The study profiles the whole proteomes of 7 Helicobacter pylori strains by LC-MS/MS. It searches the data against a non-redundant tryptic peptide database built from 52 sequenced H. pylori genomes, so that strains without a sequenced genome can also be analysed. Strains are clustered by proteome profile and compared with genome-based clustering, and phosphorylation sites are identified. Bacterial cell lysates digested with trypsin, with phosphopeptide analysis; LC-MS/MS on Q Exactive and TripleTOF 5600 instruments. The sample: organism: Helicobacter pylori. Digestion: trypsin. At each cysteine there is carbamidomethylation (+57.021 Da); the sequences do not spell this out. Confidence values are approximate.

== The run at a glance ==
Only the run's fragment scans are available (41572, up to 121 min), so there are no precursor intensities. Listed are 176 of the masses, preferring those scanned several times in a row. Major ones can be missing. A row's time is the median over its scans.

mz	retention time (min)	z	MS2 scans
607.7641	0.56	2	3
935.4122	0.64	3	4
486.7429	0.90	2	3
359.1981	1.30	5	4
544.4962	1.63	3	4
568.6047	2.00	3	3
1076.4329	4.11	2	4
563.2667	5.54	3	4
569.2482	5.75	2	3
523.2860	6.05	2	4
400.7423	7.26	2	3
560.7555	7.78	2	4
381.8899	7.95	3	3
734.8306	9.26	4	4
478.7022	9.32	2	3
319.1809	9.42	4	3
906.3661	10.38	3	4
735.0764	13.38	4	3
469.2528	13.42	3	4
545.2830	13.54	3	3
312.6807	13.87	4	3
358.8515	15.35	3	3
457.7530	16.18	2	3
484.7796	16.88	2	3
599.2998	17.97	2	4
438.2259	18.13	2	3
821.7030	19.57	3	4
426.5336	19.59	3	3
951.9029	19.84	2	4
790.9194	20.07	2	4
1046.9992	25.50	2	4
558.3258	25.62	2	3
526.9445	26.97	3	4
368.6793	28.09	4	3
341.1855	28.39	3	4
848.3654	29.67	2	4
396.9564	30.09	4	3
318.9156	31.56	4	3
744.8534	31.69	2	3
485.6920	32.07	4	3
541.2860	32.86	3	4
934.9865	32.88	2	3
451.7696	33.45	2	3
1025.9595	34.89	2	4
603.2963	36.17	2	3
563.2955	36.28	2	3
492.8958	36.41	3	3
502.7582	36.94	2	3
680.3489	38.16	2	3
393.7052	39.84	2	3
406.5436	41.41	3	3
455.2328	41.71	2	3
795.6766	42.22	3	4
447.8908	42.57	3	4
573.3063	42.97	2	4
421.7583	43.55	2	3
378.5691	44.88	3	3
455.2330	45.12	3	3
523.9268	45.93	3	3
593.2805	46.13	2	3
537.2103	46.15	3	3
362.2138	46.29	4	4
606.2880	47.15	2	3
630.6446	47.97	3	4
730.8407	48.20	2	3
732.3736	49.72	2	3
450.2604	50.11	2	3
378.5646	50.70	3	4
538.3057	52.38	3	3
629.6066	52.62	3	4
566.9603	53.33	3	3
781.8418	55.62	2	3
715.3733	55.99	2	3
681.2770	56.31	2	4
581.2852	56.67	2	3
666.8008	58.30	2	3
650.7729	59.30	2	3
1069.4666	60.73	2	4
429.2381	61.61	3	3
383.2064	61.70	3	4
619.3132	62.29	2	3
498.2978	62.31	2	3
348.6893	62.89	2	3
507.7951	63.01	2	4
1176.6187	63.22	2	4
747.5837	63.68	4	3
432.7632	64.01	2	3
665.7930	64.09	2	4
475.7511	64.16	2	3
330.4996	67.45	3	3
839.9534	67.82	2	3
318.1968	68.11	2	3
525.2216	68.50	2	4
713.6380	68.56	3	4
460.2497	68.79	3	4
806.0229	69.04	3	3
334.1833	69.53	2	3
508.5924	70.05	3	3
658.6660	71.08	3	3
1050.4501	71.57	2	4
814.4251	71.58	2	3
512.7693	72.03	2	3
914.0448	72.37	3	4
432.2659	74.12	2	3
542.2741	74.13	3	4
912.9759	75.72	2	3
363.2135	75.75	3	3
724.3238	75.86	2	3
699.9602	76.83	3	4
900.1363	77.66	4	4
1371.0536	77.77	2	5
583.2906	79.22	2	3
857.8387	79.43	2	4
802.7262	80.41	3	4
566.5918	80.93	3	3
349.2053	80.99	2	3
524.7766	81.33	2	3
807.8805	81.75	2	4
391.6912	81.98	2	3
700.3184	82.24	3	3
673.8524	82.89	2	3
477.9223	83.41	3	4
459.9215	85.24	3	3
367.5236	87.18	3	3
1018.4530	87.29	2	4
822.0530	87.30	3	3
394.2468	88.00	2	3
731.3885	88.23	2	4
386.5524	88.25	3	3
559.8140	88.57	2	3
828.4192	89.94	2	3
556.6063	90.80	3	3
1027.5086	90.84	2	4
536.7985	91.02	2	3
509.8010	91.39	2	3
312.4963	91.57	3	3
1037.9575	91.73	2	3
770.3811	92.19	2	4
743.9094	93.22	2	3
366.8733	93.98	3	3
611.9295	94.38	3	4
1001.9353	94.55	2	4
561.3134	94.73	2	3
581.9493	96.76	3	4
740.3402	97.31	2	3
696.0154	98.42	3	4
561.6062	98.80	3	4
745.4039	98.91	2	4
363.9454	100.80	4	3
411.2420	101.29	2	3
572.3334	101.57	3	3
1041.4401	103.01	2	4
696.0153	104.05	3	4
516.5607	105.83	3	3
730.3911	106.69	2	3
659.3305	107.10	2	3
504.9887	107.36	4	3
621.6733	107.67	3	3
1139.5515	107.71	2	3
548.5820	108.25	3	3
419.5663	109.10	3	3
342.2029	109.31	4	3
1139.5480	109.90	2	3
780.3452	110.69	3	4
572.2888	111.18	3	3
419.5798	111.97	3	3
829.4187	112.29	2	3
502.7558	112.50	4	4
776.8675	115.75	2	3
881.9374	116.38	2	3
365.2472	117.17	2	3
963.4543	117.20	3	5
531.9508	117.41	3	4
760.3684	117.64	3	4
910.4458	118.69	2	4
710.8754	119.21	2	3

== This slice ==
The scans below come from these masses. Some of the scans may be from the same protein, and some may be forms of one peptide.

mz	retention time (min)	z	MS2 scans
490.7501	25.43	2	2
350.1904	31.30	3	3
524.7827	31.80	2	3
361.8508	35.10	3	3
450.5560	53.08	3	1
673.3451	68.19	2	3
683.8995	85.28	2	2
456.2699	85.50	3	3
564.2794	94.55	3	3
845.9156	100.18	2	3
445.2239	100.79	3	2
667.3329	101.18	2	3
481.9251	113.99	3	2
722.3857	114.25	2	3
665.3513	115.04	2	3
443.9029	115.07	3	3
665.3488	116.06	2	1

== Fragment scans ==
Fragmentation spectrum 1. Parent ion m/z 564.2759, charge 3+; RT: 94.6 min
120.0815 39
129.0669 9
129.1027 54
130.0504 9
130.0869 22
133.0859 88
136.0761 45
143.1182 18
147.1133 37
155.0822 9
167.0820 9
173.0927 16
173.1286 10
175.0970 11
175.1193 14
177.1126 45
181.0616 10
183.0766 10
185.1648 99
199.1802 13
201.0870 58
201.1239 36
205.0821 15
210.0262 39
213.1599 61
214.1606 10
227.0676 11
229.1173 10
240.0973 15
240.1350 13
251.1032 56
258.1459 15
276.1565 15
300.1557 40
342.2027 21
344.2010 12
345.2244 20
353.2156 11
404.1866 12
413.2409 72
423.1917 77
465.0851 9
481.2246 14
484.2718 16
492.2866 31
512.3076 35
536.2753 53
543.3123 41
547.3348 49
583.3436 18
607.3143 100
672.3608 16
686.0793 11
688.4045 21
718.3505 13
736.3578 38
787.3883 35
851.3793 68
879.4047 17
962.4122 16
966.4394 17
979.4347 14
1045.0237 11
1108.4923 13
Annotated peaks: 147.1133: y1 +K | 276.1565: y2 +E | 423.1917: y3 +M(+15.99) | 536.2753: y4 +L | 607.3143: y5 +A | 736.3578: y6 +E | 851.3793: y7 +D | 979.4347: y8 +Q | 1108.4923: y9 +E | 213.1599: b2 +LV | 342.2027: b3 +E | 413.2409: b4 +A | 512.3076: b5 +V | 583.3436: b6 +A | 129.1027: y1-H2O | 130.0869: y1-NH3 | 258.1459: y2-H2O | 543.3123: y5-CH4SO | 672.3608: y6-CH4SO | 718.3505: y6-H2O | 787.3883: y7-CH4SO | 962.4122: y8-NH3 | 481.2246: y8-H2O 2+ | 185.1648: a2 | 173.0927: internal-EA-CO | 183.0766: internal-EA-H2O | 201.0870: internal-EA | 201.1239: internal-VE-CO | 229.1173: internal-VE | 300.1557: internal-VEA
Sequence: LVEAVAEQDEALM(+15.99)EK
ID confidence: firm, 99%
From: Elongation factor G (fusA, P56002)

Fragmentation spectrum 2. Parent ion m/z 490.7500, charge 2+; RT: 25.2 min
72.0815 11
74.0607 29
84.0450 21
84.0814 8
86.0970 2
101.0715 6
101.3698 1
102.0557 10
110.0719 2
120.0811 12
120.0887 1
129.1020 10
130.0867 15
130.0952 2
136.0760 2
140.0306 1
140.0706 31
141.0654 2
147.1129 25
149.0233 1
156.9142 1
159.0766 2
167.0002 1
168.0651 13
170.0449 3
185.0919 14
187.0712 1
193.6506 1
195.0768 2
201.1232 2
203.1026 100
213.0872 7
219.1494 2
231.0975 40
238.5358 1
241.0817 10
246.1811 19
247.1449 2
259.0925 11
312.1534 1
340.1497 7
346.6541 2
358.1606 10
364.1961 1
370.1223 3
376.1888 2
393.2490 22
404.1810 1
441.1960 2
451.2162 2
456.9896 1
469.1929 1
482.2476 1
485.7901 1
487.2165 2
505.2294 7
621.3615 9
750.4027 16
Annotated peaks: 147.1129: y1 +K | 246.1811: y2 +V | 393.2490: y3 +F | 621.3615: y5 +EV | 750.4027: y6 +E | 231.0975: b2 +TE | 129.1020: y1-H2O | 130.0867: y1-NH3 | 213.0872: b2-H2O | 74.0607: a1 | 203.1026: a2 | 219.1494: internal-VF-CO | 241.0817: internal-EE-H2O | 247.1449: internal-VF | 259.0925: internal-EE | 340.1497: internal-EEV-H2O | 358.1606: internal-EEV | 376.1888: internal-EVF | 505.2294: internal-EEVF | 72.0815: immonium V | 84.0450: immonium E-H2O | 84.0814: immonium K-NH3 | 102.0557: immonium E | 120.0811: immonium F
Sequence: TEEEVFVK
ID confidence: firm, 99%
From: Elongation factor G (fusA, P56002)

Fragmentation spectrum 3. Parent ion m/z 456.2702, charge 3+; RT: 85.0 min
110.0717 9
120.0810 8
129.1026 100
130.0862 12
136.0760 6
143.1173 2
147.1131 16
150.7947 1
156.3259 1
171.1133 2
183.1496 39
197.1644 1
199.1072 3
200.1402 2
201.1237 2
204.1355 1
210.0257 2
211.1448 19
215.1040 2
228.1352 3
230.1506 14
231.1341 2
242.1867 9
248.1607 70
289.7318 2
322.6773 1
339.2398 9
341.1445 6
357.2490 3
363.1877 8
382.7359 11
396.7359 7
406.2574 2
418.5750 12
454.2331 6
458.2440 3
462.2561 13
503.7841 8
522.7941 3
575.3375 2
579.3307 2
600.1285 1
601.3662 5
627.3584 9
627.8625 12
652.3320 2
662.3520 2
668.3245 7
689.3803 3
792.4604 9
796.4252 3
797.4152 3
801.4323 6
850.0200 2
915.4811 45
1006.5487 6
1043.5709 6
Annotated peaks: 147.1131: y1 +K | 248.1607: y2 +T | 363.1877: y3 +D | 462.2561: y4 +V | 575.3375: y5 +I | 689.3803: y6 +N | 915.4811: y8 +PE | 458.2440: y8 2+ | 1043.5709: y9 +K | 627.3584: y11 2+ +PL | 418.5750: y11 3+ | 211.1448: b2 +LP | 792.4604: b7 | 396.7359: b7 2+ | 129.1026: y1-H2O | 130.0862: y1-NH3 | 230.1506: y2-H2O | 231.1341: y2-NH3 | 183.1496: a2 | 200.1402: internal-NI-CO | 215.1040: internal-VD | 228.1352: internal-NI | 242.1867: internal-LK | 339.2398: internal-PLK | 341.1445: internal-PEN | 454.2331: internal-PENI | 668.3245: internal-PENIVD | 627.8625: y11 2+ iso1
Sequence: LPLKPENIVDTK
ID confidence: firm, 99%
From: UDP-3-O-acyl-N-acetylglucosamine deacetylase (lpxC, O25692)

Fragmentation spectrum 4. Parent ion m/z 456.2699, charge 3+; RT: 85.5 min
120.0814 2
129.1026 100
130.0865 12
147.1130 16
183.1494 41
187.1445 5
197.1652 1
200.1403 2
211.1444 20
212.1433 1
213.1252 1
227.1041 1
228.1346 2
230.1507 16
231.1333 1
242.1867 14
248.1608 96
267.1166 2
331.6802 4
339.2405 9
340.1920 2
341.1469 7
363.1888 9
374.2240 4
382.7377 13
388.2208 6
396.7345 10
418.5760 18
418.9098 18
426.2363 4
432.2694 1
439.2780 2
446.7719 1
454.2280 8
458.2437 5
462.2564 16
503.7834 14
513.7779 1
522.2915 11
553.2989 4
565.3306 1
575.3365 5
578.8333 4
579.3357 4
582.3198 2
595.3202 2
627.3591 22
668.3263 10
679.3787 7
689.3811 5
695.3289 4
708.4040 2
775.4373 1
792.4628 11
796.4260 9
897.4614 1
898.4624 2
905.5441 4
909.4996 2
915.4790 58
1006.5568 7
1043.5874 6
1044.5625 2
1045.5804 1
The same precursor as scan 3. Shared peaks include scan 3's y3, y4, y5, y6, y8, y8 2+, y11 2+ and y11 3+.
Annotated peaks: 147.1130: y1 +K | 248.1608: y2 +T | 363.1888: y3 +D | 462.2564: y4 +V | 575.3365: y5 +I | 689.3811: y6 +N | 915.4790: y8 +PE | 458.2437: y8 2+ | 522.2915: y9 2+ +K | 578.8333: y10 2+ +L | 627.3591: y11 2+ +P | 418.5760: y11 3+ | 211.1444: b2 +LP | 792.4628: b7 | 396.7345: b7 2+ | 905.5441: b8 +I | 129.1026: y1-H2O | 130.0865: y1-NH3 | 230.1507: y2-H2O | 231.1333: y2-NH3 | 897.4614: y8-H2O | 513.7779: y9-NH3 2+ | 775.4373: b7-NH3 | 388.2208: b7-NH3 2+ | 183.1494: a2 | 200.1403: internal-NI-CO | 227.1041: internal-PE | 228.1346: internal-NI | 242.1867: internal-LK | 339.2405: internal-PLK | 341.1469: internal-PEN | 454.2280: internal-PENI | 553.2989: internal-PENIV | 668.3263: internal-PENIVD | 679.3787: internal-PLKPEN | 418.9098: y11 3+ iso1 | 579.3357: y10 2+ iso1
Sequence: LPLKPENIVDTK
ID confidence: firm, 99%
From: UDP-3-O-acyl-N-acetylglucosamine deacetylase (lpxC, O25692)

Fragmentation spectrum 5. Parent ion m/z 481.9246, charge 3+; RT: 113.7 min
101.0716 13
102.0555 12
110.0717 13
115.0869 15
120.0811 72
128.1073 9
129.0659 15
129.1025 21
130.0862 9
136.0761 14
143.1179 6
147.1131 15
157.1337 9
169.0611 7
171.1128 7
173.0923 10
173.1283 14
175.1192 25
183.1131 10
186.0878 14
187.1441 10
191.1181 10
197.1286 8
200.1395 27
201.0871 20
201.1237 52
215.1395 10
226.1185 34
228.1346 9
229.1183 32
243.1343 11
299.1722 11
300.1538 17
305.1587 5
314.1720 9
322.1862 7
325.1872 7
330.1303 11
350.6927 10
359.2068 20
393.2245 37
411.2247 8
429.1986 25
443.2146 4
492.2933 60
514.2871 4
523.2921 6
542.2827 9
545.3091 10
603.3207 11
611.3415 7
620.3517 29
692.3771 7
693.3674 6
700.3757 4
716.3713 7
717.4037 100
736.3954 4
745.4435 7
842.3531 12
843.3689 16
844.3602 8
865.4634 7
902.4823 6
Annotated peaks: 175.1192: y1 +R | 322.1862: y2 +F | 393.2245: y3 +A | 492.2933: y4 +V | 620.3517: y5 +Q | 717.4037: y6 +P | 359.2068: y6 2+ | 902.4823: y8 +GQ | 229.1183: b2 +VE | 300.1538: b3 +A | 429.1986: b4 +E | 542.2827: b5 +I | 305.1587: y2-NH3 | 603.3207: y5-NH3 | 700.3757: y6-NH3 | 350.6927: y6-NH3 2+ | 201.1237: a2 | 514.2871: a5 | 143.1179: internal-IG-CO | 171.1128: internal-IG | 173.0923: internal-EA-CO | 186.0878: internal-GQ | 200.1395: internal-QV-CO | 201.0871: internal-EA | 215.1395: internal-EI-CO | 226.1185: internal-QP | 228.1346: internal-QV | 243.1343: internal-EI | 299.1722: internal-IGQ | 314.1720: internal-AEI | 325.1872: internal-PQV | 330.1303: internal-EAE | 443.2146: internal-EAEI | 101.0716: immonium Q | 102.0555: immonium E | 120.0811: immonium F
Sequence: VEAEIGQPQVAFR
ID confidence: firm, 99%
From: Elongation factor G (fusA, P56002)

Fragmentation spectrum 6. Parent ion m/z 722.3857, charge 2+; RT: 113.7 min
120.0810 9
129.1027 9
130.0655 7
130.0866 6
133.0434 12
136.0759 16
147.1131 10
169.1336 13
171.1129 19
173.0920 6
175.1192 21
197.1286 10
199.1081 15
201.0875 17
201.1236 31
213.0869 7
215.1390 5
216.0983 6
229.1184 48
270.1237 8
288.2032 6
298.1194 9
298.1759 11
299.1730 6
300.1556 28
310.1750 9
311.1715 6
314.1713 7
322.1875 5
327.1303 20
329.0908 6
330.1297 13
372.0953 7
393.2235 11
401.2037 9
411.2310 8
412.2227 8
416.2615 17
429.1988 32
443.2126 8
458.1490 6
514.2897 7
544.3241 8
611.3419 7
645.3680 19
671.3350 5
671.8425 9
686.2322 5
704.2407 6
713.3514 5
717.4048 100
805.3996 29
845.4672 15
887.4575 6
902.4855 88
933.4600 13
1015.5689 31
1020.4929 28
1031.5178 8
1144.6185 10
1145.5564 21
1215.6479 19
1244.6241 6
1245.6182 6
The same neutral mass as scan 5, in a different charge state and at about the same time. Shared peaks include scan 5's b2, b3, b4, y1, y2, y3, y6 and y8.
Annotated peaks: 175.1192: y1 +R | 322.1875: y2 +F | 393.2235: y3 +A | 717.4048: y6 +PQV | 845.4672: y7 +Q | 902.4855: y8 +G | 1015.5689: y9 +I | 1144.6185: y10 +E | 1215.6479: y11 +A | 229.1184: b2 +VE | 300.1556: b3 +A | 429.1988: b4 +E | 201.1236: a2 | 401.2037: a4 | 171.1129: internal-IG | 173.0920: internal-EA-CO | 201.0875: internal-EA | 299.1730: internal-IGQ | 314.1713: internal-AEI | 330.1297: internal-EAE | 443.2126: internal-EAEI | 120.0810: immonium F
Sequence: VEAEIGQPQVAFR
ID confidence: firm, 99%
From: Elongation factor G (fusA, P56002)
Likely interfering peptide: TPVNGSFESITYK, 2+, precursor 721.86. Ions: 147.1131: y1 | 199.1081: b2 | 298.1759: b3 | 310.1750: y2 | 412.2227: b4 | 611.3419: y5 | 887.4575: y7 | 1244.6241: y11

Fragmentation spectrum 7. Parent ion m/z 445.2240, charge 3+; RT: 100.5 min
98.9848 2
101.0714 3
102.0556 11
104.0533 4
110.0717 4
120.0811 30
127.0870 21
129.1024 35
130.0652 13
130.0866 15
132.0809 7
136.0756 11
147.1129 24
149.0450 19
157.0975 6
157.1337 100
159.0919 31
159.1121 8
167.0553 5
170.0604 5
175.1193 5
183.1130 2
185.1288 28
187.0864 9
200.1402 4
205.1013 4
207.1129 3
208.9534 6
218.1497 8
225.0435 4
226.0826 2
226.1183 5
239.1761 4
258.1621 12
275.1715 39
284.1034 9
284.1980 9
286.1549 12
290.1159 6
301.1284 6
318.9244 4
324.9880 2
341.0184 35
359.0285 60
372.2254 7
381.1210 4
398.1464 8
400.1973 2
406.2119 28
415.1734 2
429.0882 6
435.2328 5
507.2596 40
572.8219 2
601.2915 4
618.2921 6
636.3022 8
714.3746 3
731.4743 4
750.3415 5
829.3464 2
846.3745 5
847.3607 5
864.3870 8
Annotated peaks: 147.1129: y1 +K | 218.1497: y2 +A | 275.1715: y3 +G | 406.2119: y4 +M | 507.2596: y5 +T | 636.3022: y6 +E | 750.3415: y7 +N | 864.3870: y8 +N | 185.1288: b2 +AI | 284.1980: b3 +V | 129.1024: y1-H2O | 130.0866: y1-NH3 | 200.1402: y2-H2O | 618.2921: y6-H2O | 846.3745: y8-H2O | 847.3607: y8-NH3 | 157.1337: a2 | 258.1621: internal-VW-CO | 286.1549: internal-VW | 290.1159: internal-TMG | 301.1284: internal-WN | 400.1973: internal-VWN | 415.1734: internal-WNN | 102.0556: immonium E | 104.0533: immonium M | 159.0919: immonium W
Sequence: AIVWNNETMGAK
ID confidence: firm, 99%
From: Elongation factor G (fusA, P56002)

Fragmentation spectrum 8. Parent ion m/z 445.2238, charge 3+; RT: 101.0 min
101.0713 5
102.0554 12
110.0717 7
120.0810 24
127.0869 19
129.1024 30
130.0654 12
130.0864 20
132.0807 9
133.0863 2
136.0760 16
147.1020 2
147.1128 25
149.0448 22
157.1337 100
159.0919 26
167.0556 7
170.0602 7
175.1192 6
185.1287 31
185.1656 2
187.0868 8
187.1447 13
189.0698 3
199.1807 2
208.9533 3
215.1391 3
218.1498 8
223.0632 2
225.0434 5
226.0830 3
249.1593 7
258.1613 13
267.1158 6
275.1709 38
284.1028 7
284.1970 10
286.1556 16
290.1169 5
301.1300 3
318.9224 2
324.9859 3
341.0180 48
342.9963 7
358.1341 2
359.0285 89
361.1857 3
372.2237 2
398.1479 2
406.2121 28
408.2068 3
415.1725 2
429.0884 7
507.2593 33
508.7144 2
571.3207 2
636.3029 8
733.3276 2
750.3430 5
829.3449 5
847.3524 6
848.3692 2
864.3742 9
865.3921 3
Same precursor as scan 7. The peaks in common include that scan's b3, y1, y2, y3, y4, y5, y6 and y7.
Annotated peaks: 147.1128: y1 +K | 218.1498: y2 +A | 275.1709: y3 +G | 406.2121: y4 +M | 507.2593: y5 +T | 636.3029: y6 +E | 750.3430: y7 +N | 185.1287: b2 +AI | 284.1970: b3 +V | 129.1024: y1-H2O | 130.0864: y1-NH3 | 157.1337: a2 | 189.0698: internal-MG | 258.1613: internal-VW-CO | 286.1556: internal-VW | 290.1169: internal-TMG | 301.1300: internal-WN | 358.1341: internal-NNE | 415.1725: internal-WNN | 102.0554: immonium E | 159.0919: immonium W
Sequence: AIVWNNETMGAK
ID confidence: firm, 99%
From: Elongation factor G (fusA, P56002)

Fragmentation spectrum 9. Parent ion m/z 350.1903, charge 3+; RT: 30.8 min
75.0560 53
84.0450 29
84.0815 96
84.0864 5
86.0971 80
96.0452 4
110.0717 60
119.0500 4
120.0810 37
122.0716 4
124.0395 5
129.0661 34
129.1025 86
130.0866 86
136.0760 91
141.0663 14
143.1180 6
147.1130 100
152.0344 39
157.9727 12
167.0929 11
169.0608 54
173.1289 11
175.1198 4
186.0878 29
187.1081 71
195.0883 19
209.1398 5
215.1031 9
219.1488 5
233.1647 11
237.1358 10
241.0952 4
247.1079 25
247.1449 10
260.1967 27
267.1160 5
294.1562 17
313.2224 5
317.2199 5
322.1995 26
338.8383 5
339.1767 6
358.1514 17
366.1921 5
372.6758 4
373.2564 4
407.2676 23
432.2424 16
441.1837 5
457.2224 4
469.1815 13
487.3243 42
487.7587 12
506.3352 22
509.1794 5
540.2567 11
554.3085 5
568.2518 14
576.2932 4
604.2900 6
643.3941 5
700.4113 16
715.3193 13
Annotated peaks: 147.1130: y1 +K | 260.1967: y2 +I | 407.2676: y3 +F | 506.3352: y4 +V | 643.3941: y5 +H | 322.1995: y5 2+ | 700.4113: y6 +G | 432.2424: y7 2+ +Y | 186.0878: b2 +GQ | 129.1025: y1-H2O | 130.0866: y1-NH3 | 487.7587: y8-NH3 2+ | 169.0608: b2-NH3 | 167.0929: internal-GH-CO | 195.0883: internal-GH | 209.1398: internal-HV-CO | 219.1488: internal-VF-CO | 237.1358: internal-HV | 247.1449: internal-VF | 294.1562: internal-GHV | 358.1514: internal-YGH | 457.2224: internal-YGHV | 84.0450: immonium Q-NH3 | 84.0815: immonium K-NH3 | 86.0971: immonium L/I | 110.0717: immonium H | 120.0810: immonium F | 136.0760: immonium Y
Sequence: GQYGHVFIK
ID confidence: firm, 99%
From: Elongation factor G (fusA, P56002)

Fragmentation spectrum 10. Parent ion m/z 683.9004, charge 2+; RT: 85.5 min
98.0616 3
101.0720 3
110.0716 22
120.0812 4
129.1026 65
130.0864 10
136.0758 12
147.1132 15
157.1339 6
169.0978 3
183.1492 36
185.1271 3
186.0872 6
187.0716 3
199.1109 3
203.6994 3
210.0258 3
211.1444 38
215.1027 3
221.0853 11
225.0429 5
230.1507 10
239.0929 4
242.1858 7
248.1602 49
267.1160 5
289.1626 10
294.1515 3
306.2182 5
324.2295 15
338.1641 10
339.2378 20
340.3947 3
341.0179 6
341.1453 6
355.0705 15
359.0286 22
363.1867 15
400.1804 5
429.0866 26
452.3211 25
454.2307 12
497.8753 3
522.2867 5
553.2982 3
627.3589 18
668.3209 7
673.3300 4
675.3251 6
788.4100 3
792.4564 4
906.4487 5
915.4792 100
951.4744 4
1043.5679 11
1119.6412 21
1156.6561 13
Same neutral mass as scan 4, at another charge and at about the same time. The peaks in common include scan 4's b2, b7, y1, y2, y3, y8, y9 2+ and y11 2+.
Annotated peaks: 147.1132: y1 +K | 248.1602: y2 +T | 363.1867: y3 +D | 915.4792: y8 | 1043.5679: y9 +K | 522.2867: y9 2+ | 1156.6561: y10 +L | 627.3589: y11 2+ +P | 211.1444: b2 +LP | 324.2295: b3 +L | 452.3211: b4 +K | 792.4564: b7 +PEN | 1119.6412: b10 +IVD | 129.1026: y1-H2O | 130.0864: y1-NH3 | 230.1507: y2-H2O | 306.2182: b3-H2O | 183.1492: a2 | 215.1027: internal-VD | 242.1858: internal-LK | 339.2378: internal-PLK | 341.1453: internal-PEN | 454.2307: internal-PENI | 553.2982: internal-PENIV | 668.3209: internal-PENIVD
Sequence: LPLKPENIVDTK
ID confidence: firm, 99%
From: UDP-3-O-acyl-N-acetylglucosamine deacetylase (lpxC, O25692)

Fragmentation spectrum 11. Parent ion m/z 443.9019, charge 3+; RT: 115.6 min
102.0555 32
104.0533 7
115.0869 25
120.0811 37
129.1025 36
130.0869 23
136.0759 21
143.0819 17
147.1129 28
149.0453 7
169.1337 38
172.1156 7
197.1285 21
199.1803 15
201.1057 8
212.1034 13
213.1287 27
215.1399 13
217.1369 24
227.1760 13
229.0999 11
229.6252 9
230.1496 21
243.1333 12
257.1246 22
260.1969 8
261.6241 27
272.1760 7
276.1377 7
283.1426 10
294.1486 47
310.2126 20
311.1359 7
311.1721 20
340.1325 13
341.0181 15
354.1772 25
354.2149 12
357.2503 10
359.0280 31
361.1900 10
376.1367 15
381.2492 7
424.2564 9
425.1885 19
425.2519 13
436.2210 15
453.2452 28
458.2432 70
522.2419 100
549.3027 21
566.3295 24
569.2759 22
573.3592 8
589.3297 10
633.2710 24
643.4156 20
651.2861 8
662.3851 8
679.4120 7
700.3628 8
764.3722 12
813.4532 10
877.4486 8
Annotated peaks: 147.1129: y1 +K | 294.1486: y2 +M(+15.99) | 425.1885: y3 +M | 522.2419: y4 +P | 261.6241: y4 2+ | 651.2861: y5 +E | 764.3722: y6 +L | 877.4486: y7 +L | 143.0819: b2 +AA | 257.1246: b3 +N | 354.1772: b4 +P | 453.2452: b5 +V | 566.3295: b6 +L | 679.4120: b7 +L | 129.1025: y1-H2O | 130.0869: y1-NH3 | 230.1496: y2-CH4SO | 276.1377: y2-H2O | 361.1900: y3-CH4SO | 458.2432: y4-CH4SO | 229.6252: y4-CH4SO 2+ | 633.2710: y5-H2O | 813.4532: y7-CH4SO | 436.2210: b5-NH3 | 549.3027: b6-NH3 | 662.3851: b7-NH3 | 115.0869: a2 | 425.2519: a5 | 169.1337: internal-PV-CO | 197.1285: internal-PV | 199.1803: internal-LL-CO | 201.1057: internal-PM-CO | 212.1034: internal-NP | 215.1399: internal-LE-CO | 227.1760: internal-LL | 229.0999: internal-PM | 243.1333: internal-LE | 283.1426: internal-ANP | 310.2126: internal-PVL | 311.1721: internal-NPV | 376.1367: internal-PMM(+15.99) | 424.2564: internal-NPVL | 102.0555: immonium E | 104.0533: immonium M
Sequence: AANPVLLEPMM(+15.99)K
ID confidence: firm, 98%
From: Elongation factor G (fusA, P56002)

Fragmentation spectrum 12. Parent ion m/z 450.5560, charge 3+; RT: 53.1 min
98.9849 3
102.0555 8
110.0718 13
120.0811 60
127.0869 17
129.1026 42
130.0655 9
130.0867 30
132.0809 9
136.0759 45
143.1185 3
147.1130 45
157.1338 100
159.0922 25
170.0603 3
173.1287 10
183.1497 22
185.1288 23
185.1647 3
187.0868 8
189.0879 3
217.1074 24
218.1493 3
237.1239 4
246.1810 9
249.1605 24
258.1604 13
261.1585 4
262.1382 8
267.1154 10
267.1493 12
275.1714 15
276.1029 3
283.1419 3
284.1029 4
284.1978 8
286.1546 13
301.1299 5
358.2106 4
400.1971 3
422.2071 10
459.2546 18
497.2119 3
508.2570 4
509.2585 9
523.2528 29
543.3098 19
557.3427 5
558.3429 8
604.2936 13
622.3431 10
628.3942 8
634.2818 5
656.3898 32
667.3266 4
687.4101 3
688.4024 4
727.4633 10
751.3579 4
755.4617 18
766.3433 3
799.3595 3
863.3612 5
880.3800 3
Against scan 7, the neutral mass is about 16.00 Da heavier. Recurring here: scan 7's b2, b3, y1, y2 and y3. Shifted by that mass: scan 7's y4 to 422.2071, y5 to 523.2528, y7 to 766.3433, y8 to 880.3800.
Annotated peaks: 147.1130: y1 +K | 218.1493: y2 +A | 275.1714: y3 +G | 422.2071: y4 +M(+15.99) | 523.2528: y5 +T | 766.3433: y7 +NE | 880.3800: y8 +N | 185.1288: b2 +AI | 284.1978: b3 +V | 129.1026: y1-H2O | 130.0867: y1-NH3 | 358.2106: y4-CH4SO | 459.2546: y5-CH4SO | 634.2818: y6-H2O | 863.3612: y8-NH3 | 157.1338: a2 | 276.1029: internal-M(+15.99)GA | 400.1971: internal-VWN | 102.0555: immonium E | 159.0922: immonium W
Sequence: AIVWNNETM(+15.99)GAK
ID confidence: firm, 99%
From: Elongation factor G (fusA, P56002)

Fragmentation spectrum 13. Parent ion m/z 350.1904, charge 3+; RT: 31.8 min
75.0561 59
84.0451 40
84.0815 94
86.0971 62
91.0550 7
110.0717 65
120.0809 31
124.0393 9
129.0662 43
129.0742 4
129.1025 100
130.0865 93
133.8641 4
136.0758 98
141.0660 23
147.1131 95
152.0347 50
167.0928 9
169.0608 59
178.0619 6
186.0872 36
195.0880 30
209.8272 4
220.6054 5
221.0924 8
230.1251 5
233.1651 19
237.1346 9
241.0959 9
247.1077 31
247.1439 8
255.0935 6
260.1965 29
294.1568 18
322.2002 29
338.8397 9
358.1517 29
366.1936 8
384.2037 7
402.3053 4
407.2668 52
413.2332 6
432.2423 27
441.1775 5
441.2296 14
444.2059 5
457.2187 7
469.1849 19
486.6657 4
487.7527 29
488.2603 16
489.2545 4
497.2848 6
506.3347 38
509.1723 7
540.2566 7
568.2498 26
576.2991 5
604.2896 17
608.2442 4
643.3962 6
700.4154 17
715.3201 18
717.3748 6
The same precursor as scan 9. Recurring here: that scan's y1, y2, y3, y4, y5, y5 2+, y6 and y7 2+.
Annotated peaks: 147.1131: y1 +K | 260.1965: y2 +I | 407.2668: y3 +F | 506.3347: y4 +V | 643.3962: y5 +H | 322.2002: y5 2+ | 700.4154: y6 +G | 432.2423: y7 2+ +Y | 186.0872: b2 +GQ | 129.1025: y1-H2O | 130.0865: y1-NH3 | 487.7527: y8-NH3 2+ | 169.0608: b2-NH3 | 167.0928: internal-GH-CO | 195.0880: internal-GH | 221.0924: internal-YG | 237.1346: internal-HV | 247.1439: internal-VF | 294.1568: internal-GHV | 358.1517: internal-YGH | 384.2037: internal-HVF | 457.2187: internal-YGHV | 497.2848: internal-HVFI | 84.0451: immonium Q-NH3 | 84.0815: immonium K-NH3 | 86.0971: immonium L/I | 110.0717: immonium H | 120.0809: immonium F | 136.0758: immonium Y
Sequence: GQYGHVFIK
ID confidence: firm, 99%
From: Elongation factor G (fusA, P56002)

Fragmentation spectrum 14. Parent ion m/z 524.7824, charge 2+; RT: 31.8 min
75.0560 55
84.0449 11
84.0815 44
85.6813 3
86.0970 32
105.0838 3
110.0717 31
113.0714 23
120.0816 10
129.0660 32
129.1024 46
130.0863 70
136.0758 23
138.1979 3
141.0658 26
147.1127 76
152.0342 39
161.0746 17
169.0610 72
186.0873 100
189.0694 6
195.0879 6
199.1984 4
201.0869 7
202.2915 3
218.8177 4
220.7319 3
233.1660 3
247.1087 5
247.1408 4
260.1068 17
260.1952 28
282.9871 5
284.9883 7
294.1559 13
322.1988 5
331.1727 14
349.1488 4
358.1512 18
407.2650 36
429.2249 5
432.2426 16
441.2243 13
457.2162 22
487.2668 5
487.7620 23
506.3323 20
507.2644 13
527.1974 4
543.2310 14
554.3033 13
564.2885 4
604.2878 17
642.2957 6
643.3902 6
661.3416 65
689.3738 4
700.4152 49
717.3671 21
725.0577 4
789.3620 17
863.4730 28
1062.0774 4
Same neutral mass as scan 13, in a different charge state and at about the same time. The peaks in common include scan 13's y1, y2, y3, y4, y5, y5 2+, y6 and y7 2+.
Annotated peaks: 147.1127: y1 +K | 260.1952: y2 +I | 407.2650: y3 +F | 506.3323: y4 +V | 643.3902: y5 +H | 322.1988: y5 2+ | 700.4152: y6 +G | 863.4730: y7 +Y | 432.2426: y7 2+ | 186.0873: b2 +GQ | 349.1488: b3 +Y | 543.2310: b5 +GH | 642.2957: b6 +V | 789.3620: b7 +F | 129.1024: y1-H2O | 130.0863: y1-NH3 | 487.7620: y8-NH3 2+ | 169.0610: b2-NH3 | 195.0879: internal-GH | 294.1559: internal-GHV | 358.1512: internal-YGH | 441.2243: internal-GHVF | 457.2162: internal-YGHV | 84.0449: immonium Q-NH3 | 84.0815: immonium K-NH3 | 86.0970: immonium L/I | 110.0717: immonium H | 120.0816: immonium F | 136.0758: immonium Y
Sequence: GQYGHVFIK
ID confidence: firm, 99%
From: Elongation factor G (fusA, P56002)

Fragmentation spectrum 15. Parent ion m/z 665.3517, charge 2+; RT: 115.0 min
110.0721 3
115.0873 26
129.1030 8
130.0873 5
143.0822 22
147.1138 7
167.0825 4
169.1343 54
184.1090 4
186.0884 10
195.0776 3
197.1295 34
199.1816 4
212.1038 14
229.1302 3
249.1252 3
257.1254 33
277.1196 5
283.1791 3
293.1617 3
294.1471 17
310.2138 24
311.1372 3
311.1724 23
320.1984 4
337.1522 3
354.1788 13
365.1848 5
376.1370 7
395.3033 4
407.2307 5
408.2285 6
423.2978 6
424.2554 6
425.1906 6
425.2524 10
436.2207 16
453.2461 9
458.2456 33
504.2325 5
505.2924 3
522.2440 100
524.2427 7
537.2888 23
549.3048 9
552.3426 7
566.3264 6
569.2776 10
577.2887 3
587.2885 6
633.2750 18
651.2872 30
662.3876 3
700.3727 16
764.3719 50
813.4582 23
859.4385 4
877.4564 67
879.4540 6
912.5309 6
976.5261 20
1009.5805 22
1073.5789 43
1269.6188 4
Same neutral mass as scan 11, in a different charge state. Recurring here: that scan's b5, y1, y2, y3, y4, y5, y6 and y7.
Annotated peaks: 147.1138: y1 +K | 294.1471: y2 +M(+15.99) | 425.1906: y3 +M | 522.2440: y4 +P | 651.2872: y5 +E | 764.3719: y6 +L | 877.4564: y7 +L | 976.5261: y8 +V | 1073.5789: y9 +P | 537.2888: y9 2+ | 143.0822: b2 +AA | 257.1254: b3 +N | 354.1788: b4 +P | 453.2461: b5 +V | 129.1030: y1-H2O | 130.0873: y1-NH3 | 277.1196: y2-NH3 | 458.2456: y4-CH4SO | 504.2325: y4-H2O | 587.2885: y5-CH4SO | 633.2750: y5-H2O | 700.3727: y6-CH4SO | 813.4582: y7-CH4SO | 859.4385: y7-H2O | 912.5309: y8-CH4SO | 1009.5805: y9-CH4SO | 505.2924: y9-CH4SO 2+ | 337.1522: b4-NH3 | 436.2207: b5-NH3 | 549.3048: b6-NH3 | 662.3876: b7-NH3 | 115.0873: a2 | 229.1302: a3 | 425.2524: a5 | 169.1343: internal-PV-CO | 184.1090: internal-NP-CO | 186.0884: internal-AN | 197.1295: internal-PV | 212.1038: internal-NP | 310.2138: internal-PVL | 311.1724: internal-NPV | 376.1370: internal-PMM(+15.99) | 423.2978: internal-PVLL | 424.2554: internal-NPVL | 552.3426: internal-PVLLE
Sequence: AANPVLLEPMM(+15.99)K
ID confidence: good, 90%
Next best: AANPVLLEPM(+15.99)MK [speculative, 5%]
Too few site-determining ions to place the modification firmly.
From: Elongation factor G (fusA, P56002)

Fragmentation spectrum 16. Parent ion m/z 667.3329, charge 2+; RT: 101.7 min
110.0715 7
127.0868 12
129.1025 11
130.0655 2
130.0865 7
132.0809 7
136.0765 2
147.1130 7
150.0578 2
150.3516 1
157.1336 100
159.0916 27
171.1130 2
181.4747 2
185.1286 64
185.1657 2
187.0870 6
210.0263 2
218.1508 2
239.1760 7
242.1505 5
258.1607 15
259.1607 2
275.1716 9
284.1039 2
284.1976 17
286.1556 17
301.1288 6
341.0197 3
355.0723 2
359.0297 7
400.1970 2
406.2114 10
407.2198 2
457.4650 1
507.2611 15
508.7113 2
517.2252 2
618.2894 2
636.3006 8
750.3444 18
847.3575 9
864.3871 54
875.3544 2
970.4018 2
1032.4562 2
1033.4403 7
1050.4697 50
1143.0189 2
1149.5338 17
The same neutral mass as scan 7, in a different charge state. Shared peaks include scan 7's y1, y2, y3, y4, y5, y6, y7 and y8.
Annotated peaks: 147.1130: y1 +K | 218.1508: y2 +A | 275.1716: y3 +G | 406.2114: y4 +M | 507.2611: y5 +T | 636.3006: y6 +E | 750.3444: y7 +N | 864.3871: y8 +N | 1050.4697: y9 +W | 1149.5338: y10 +V | 185.1286: b2 +AI | 284.1976: b3 +V | 129.1025: y1-H2O | 130.0865: y1-NH3 | 618.2894: y6-H2O | 847.3575: y8-NH3 | 1032.4562: y9-H2O | 1033.4403: y9-NH3 | 517.2252: y9-NH3 2+ | 157.1336: a2 | 258.1607: internal-VW-CO | 286.1556: internal-VW | 301.1288: internal-WN | 400.1970: internal-VWN | 159.0916: immonium W
Sequence: AIVWNNETMGAK
ID confidence: firm, 99%
From: Elongation factor G (fusA, P56002)

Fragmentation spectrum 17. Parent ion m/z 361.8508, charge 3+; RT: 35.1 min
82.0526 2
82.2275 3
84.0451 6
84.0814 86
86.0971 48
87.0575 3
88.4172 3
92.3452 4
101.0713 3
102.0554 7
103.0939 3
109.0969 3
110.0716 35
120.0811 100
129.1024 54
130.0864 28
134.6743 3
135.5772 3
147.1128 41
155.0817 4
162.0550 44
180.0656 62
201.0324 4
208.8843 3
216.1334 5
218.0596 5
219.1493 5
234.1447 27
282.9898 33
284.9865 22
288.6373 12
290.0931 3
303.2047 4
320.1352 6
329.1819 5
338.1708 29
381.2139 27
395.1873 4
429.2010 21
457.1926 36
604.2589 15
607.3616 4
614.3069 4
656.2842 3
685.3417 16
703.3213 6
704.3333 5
Annotated peaks: 147.1128: y1 +K | 234.1447: y2 +S | 381.2139: y3 +F | 320.1352: b3 +(-17.03)-QAH | 457.1926: b4 +H | 604.2589: b5 +F | 703.3213: b6 +V | 129.1024: y1-H2O | 130.0864: y1-NH3 | 216.1334: y2-H2O | 84.0451: a1 | 155.0817: a2 | 429.2010: a4 | 84.0814: immonium K-NH3 | 101.0713: immonium Q | 110.0716: immonium H | 120.0811: immonium F
Sequence: (-17.03)-QAHHFVFSK
ID confidence: firm, 99%
From: UDP-3-O-acyl-N-acetylglucosamine deacetylase (lpxC, O25692)

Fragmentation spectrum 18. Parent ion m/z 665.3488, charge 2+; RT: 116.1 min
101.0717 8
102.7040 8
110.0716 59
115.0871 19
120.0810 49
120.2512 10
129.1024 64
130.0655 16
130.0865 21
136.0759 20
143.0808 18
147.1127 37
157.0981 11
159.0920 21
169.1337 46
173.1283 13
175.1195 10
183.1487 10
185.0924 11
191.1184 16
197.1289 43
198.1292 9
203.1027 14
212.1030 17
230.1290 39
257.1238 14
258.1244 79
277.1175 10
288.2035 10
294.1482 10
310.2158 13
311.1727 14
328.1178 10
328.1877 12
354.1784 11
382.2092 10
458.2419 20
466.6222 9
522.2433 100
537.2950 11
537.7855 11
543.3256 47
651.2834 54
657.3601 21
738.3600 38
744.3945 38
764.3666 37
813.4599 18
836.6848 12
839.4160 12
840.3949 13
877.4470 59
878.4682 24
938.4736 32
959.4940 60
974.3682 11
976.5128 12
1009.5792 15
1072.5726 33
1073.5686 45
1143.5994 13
The same neutral mass as scan 11, in a different charge state and at about the same time. Recurring here: that scan's b3, b4, y1, y2, y4, y5, y6 and y7.
Annotated peaks: 147.1127: y1 +K | 294.1482: y2 +M(+15.99) | 522.2433: y4 +PM | 651.2834: y5 +E | 764.3666: y6 +L | 877.4470: y7 +L | 976.5128: y8 +V | 1073.5686: y9 +P | 537.2950: y9 2+ | 143.0808: b2 +AA | 257.1238: b3 +N | 354.1784: b4 +P | 129.1024: y1-H2O | 130.0865: y1-NH3 | 277.1175: y2-NH3 | 458.2419: y4-CH4SO | 959.4940: y8-NH3 | 1009.5792: y9-CH4SO | 115.0871: a2 | 311.1727: internal-NPV | 382.2092: internal-ANPV
Sequence: AANPVLLEPMM(+15.99)K
ID confidence: fair, 80%
Next best: AANPVLLEPM(+15.99)MK [speculative, 15%]
Too few site-determining ions to place the modification firmly.
From: Elongation factor G (fusA, P56002)

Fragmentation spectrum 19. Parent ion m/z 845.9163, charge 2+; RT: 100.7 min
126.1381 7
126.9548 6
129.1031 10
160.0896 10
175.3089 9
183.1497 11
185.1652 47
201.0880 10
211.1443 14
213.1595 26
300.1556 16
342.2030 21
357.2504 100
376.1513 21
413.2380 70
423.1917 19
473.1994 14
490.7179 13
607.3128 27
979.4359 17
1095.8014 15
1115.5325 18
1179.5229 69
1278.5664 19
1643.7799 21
Same neutral mass as scan 1, at another charge, but 6 min later. Shared peaks include scan 1's b2, b3, b4, y3, y5 and y8.
Annotated peaks: 423.1917: y3 +M(+15.99)EK | 607.3128: y5 +AL | 979.4359: y8 +QDE | 1179.5229: y10 +AE | 213.1595: b2 +LV | 342.2030: b3 +E | 413.2380: b4 +A | 129.1031: y1-H2O | 185.1652: a2 | 201.0880: internal-EA | 300.1556: internal-VEA
Sequence: LVEAVAEQDEALM(+15.99)EK
ID confidence: firm, 99%
From: Elongation factor G (fusA, P56002)

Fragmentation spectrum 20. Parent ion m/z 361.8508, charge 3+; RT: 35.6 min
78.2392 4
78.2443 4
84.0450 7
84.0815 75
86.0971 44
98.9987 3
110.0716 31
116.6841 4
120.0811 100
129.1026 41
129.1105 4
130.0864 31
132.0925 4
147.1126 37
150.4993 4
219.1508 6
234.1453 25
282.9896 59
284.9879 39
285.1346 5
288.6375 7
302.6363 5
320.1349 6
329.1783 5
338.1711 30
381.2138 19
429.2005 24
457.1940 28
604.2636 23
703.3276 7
The same precursor as scan 17. Recurring here: that scan's b3, b4, b5, b6, y1, y2 and y3.
Annotated peaks: 147.1126: y1 +K | 234.1453: y2 +S | 381.2138: y3 +F | 320.1349: b3 +(-17.03)-QAH | 457.1940: b4 +H | 604.2636: b5 +F | 302.6363: b5 2+ | 703.3276: b6 +V | 129.1026: y1-H2O | 130.0864: y1-NH3 | 84.0450: a1 | 429.2005: a4 | 285.1346: internal-HF | 84.0815: immonium K-NH3 | 110.0716: immonium H | 120.0811: immonium F
Sequence: (-17.03)-QAHHFVFSK
ID confidence: firm, 99%
From: UDP-3-O-acyl-N-acetylglucosamine deacetylase (lpxC, O25692)

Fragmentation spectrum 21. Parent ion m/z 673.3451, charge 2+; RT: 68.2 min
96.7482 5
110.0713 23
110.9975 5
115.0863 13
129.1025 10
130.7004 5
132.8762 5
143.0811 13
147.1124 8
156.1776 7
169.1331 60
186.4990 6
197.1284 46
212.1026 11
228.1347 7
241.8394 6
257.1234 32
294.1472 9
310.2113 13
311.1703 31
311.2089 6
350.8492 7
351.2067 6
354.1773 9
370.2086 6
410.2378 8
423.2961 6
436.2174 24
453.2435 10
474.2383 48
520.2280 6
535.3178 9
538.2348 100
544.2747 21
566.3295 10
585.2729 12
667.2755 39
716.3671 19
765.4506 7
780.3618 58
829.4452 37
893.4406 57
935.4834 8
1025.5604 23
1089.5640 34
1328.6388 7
Against scan 15, this peptide measures about 15.99 Da heavier. Shared peaks include scan 15's b2, b3, b4, b5, y1 and y2. Moved by the same mass: scan 15's y4 to 538.2348, y5 to 667.2755, y6 to 780.3618, y7 to 893.4406, y9 to 1089.5640.
Annotated peaks: 147.1124: y1 +K | 294.1472: y2 +M(+15.99) | 538.2348: y4 +PM(+15.99) | 667.2755: y5 +E | 780.3618: y6 +L | 893.4406: y7 +L | 1089.5640: y9 +PV | 143.0811: b2 +AA | 257.1234: b3 +N | 354.1773: b4 +P | 453.2435: b5 +V | 566.3295: b6 +L | 129.1025: y1-H2O | 474.2383: y4-CH4SO | 520.2280: y4-H2O | 716.3671: y6-CH4SO | 829.4452: y7-CH4SO | 1025.5604: y9-CH4SO | 436.2174: b5-NH3 | 115.0863: a2 | 169.1331: internal-PV-CO | 197.1284: internal-PV | 212.1026: internal-NP | 310.2113: internal-PVL | 311.1703: internal-NPV | 423.2961: internal-PVLL
Sequence: AANPVLLEPM(+15.99)M(+15.99)K
ID confidence: firm, 99%
From: Elongation factor G (fusA, P56002)

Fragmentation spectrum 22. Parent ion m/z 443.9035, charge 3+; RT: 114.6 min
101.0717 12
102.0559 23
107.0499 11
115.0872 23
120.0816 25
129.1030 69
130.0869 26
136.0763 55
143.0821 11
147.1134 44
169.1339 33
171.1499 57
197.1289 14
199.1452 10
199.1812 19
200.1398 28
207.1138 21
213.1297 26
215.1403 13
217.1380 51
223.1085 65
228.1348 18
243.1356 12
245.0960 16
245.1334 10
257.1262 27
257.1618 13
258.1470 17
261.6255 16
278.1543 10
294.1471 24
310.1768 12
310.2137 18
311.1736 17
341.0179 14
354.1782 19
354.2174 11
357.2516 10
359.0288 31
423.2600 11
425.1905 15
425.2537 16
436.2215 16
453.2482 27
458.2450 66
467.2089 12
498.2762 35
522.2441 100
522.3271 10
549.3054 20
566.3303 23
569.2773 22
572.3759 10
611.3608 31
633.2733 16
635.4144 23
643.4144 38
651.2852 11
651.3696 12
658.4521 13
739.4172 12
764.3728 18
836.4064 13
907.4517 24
The same neutral mass as scan 15, at another charge and at about the same time. A modification may sit on another residue here, which would move the fragments between the two sites. Recurring here: scan 15's b3, b4, b5, y1, y3, y4, y5 and y6.
Annotated peaks: 147.1134: y1 +K | 278.1543: y2 +M | 425.1905: y3 +M(+15.99) | 522.2441: y4 +P | 261.6255: y4 2+ | 651.2852: y5 +E | 764.3728: y6 +L | 143.0821: b2 +AA | 257.1262: b3 +N | 354.1782: b4 +P | 453.2482: b5 +V | 566.3303: b6 +L | 129.1030: y1-H2O | 130.0869: y1-NH3 | 458.2450: y4-CH4SO | 633.2733: y5-H2O | 436.2215: b5-NH3 | 549.3054: b6-NH3 | 115.0872: a2 | 425.2537: a5 | 310.2137: internal-PVL | 311.1736: internal-NPV | 102.0559: immonium E
Sequence: AANPVLLEPM(+15.99)MK
ID confidence: fair, 65%
Next best: AANPVLLEPMM(+15.99)K [speculative, 30%]
Too few site-determining ions to place the modification firmly.
From: Elongation factor G (fusA, P56002)

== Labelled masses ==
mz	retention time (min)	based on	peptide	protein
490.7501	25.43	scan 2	TEEEVFVK	fusA
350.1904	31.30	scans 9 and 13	GQYGHVFIK	fusA
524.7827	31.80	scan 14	GQYGHVFIK	fusA
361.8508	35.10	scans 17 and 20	(-17.03)-QAHHFVFSK	lpxC
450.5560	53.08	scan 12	AIVWNNETM(+15.99)GAK	fusA
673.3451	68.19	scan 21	AANPVLLEPM(+15.99)M(+15.99)K	fusA
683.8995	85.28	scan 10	LPLKPENIVDTK	lpxC
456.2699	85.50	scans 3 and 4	LPLKPENIVDTK	lpxC
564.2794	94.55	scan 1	LVEAVAEQDEALM(+15.99)EK	fusA
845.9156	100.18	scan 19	LVEAVAEQDEALM(+15.99)EK	fusA
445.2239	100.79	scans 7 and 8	AIVWNNETMGAK	fusA
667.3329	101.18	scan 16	AIVWNNETMGAK	fusA
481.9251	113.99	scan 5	VEAEIGQPQVAFR	fusA
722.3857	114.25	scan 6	VEAEIGQPQVAFR	fusA
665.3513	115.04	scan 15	AANPVLLEPMM(+15.99)K (site uncertain)	fusA
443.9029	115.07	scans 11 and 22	AANPVLLEPMM(+15.99)K	fusA
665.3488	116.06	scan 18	AANPVLLEPMM(+15.99)K (site uncertain)	fusA

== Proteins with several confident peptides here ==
- Scans 1, 2, 5, 6, 7, 8, 9, 11, 12, 13, 14, 15, 16, 18, 19, 21 and 22: 6 peptides of Elongation factor G (fusA, P56002). These scans cover residues 183-194, 215-229, 295-302, 471-483, 504-512 and 595-606 of its 692 residues.
- Scans 3, 4, 10, 17 and 20: 2 peptides of UDP-3-O-acyl-N-acetylglucosamine deacetylase (lpxC, O25692). These scans cover residues 47-58 and 165-173 of its 295 residues.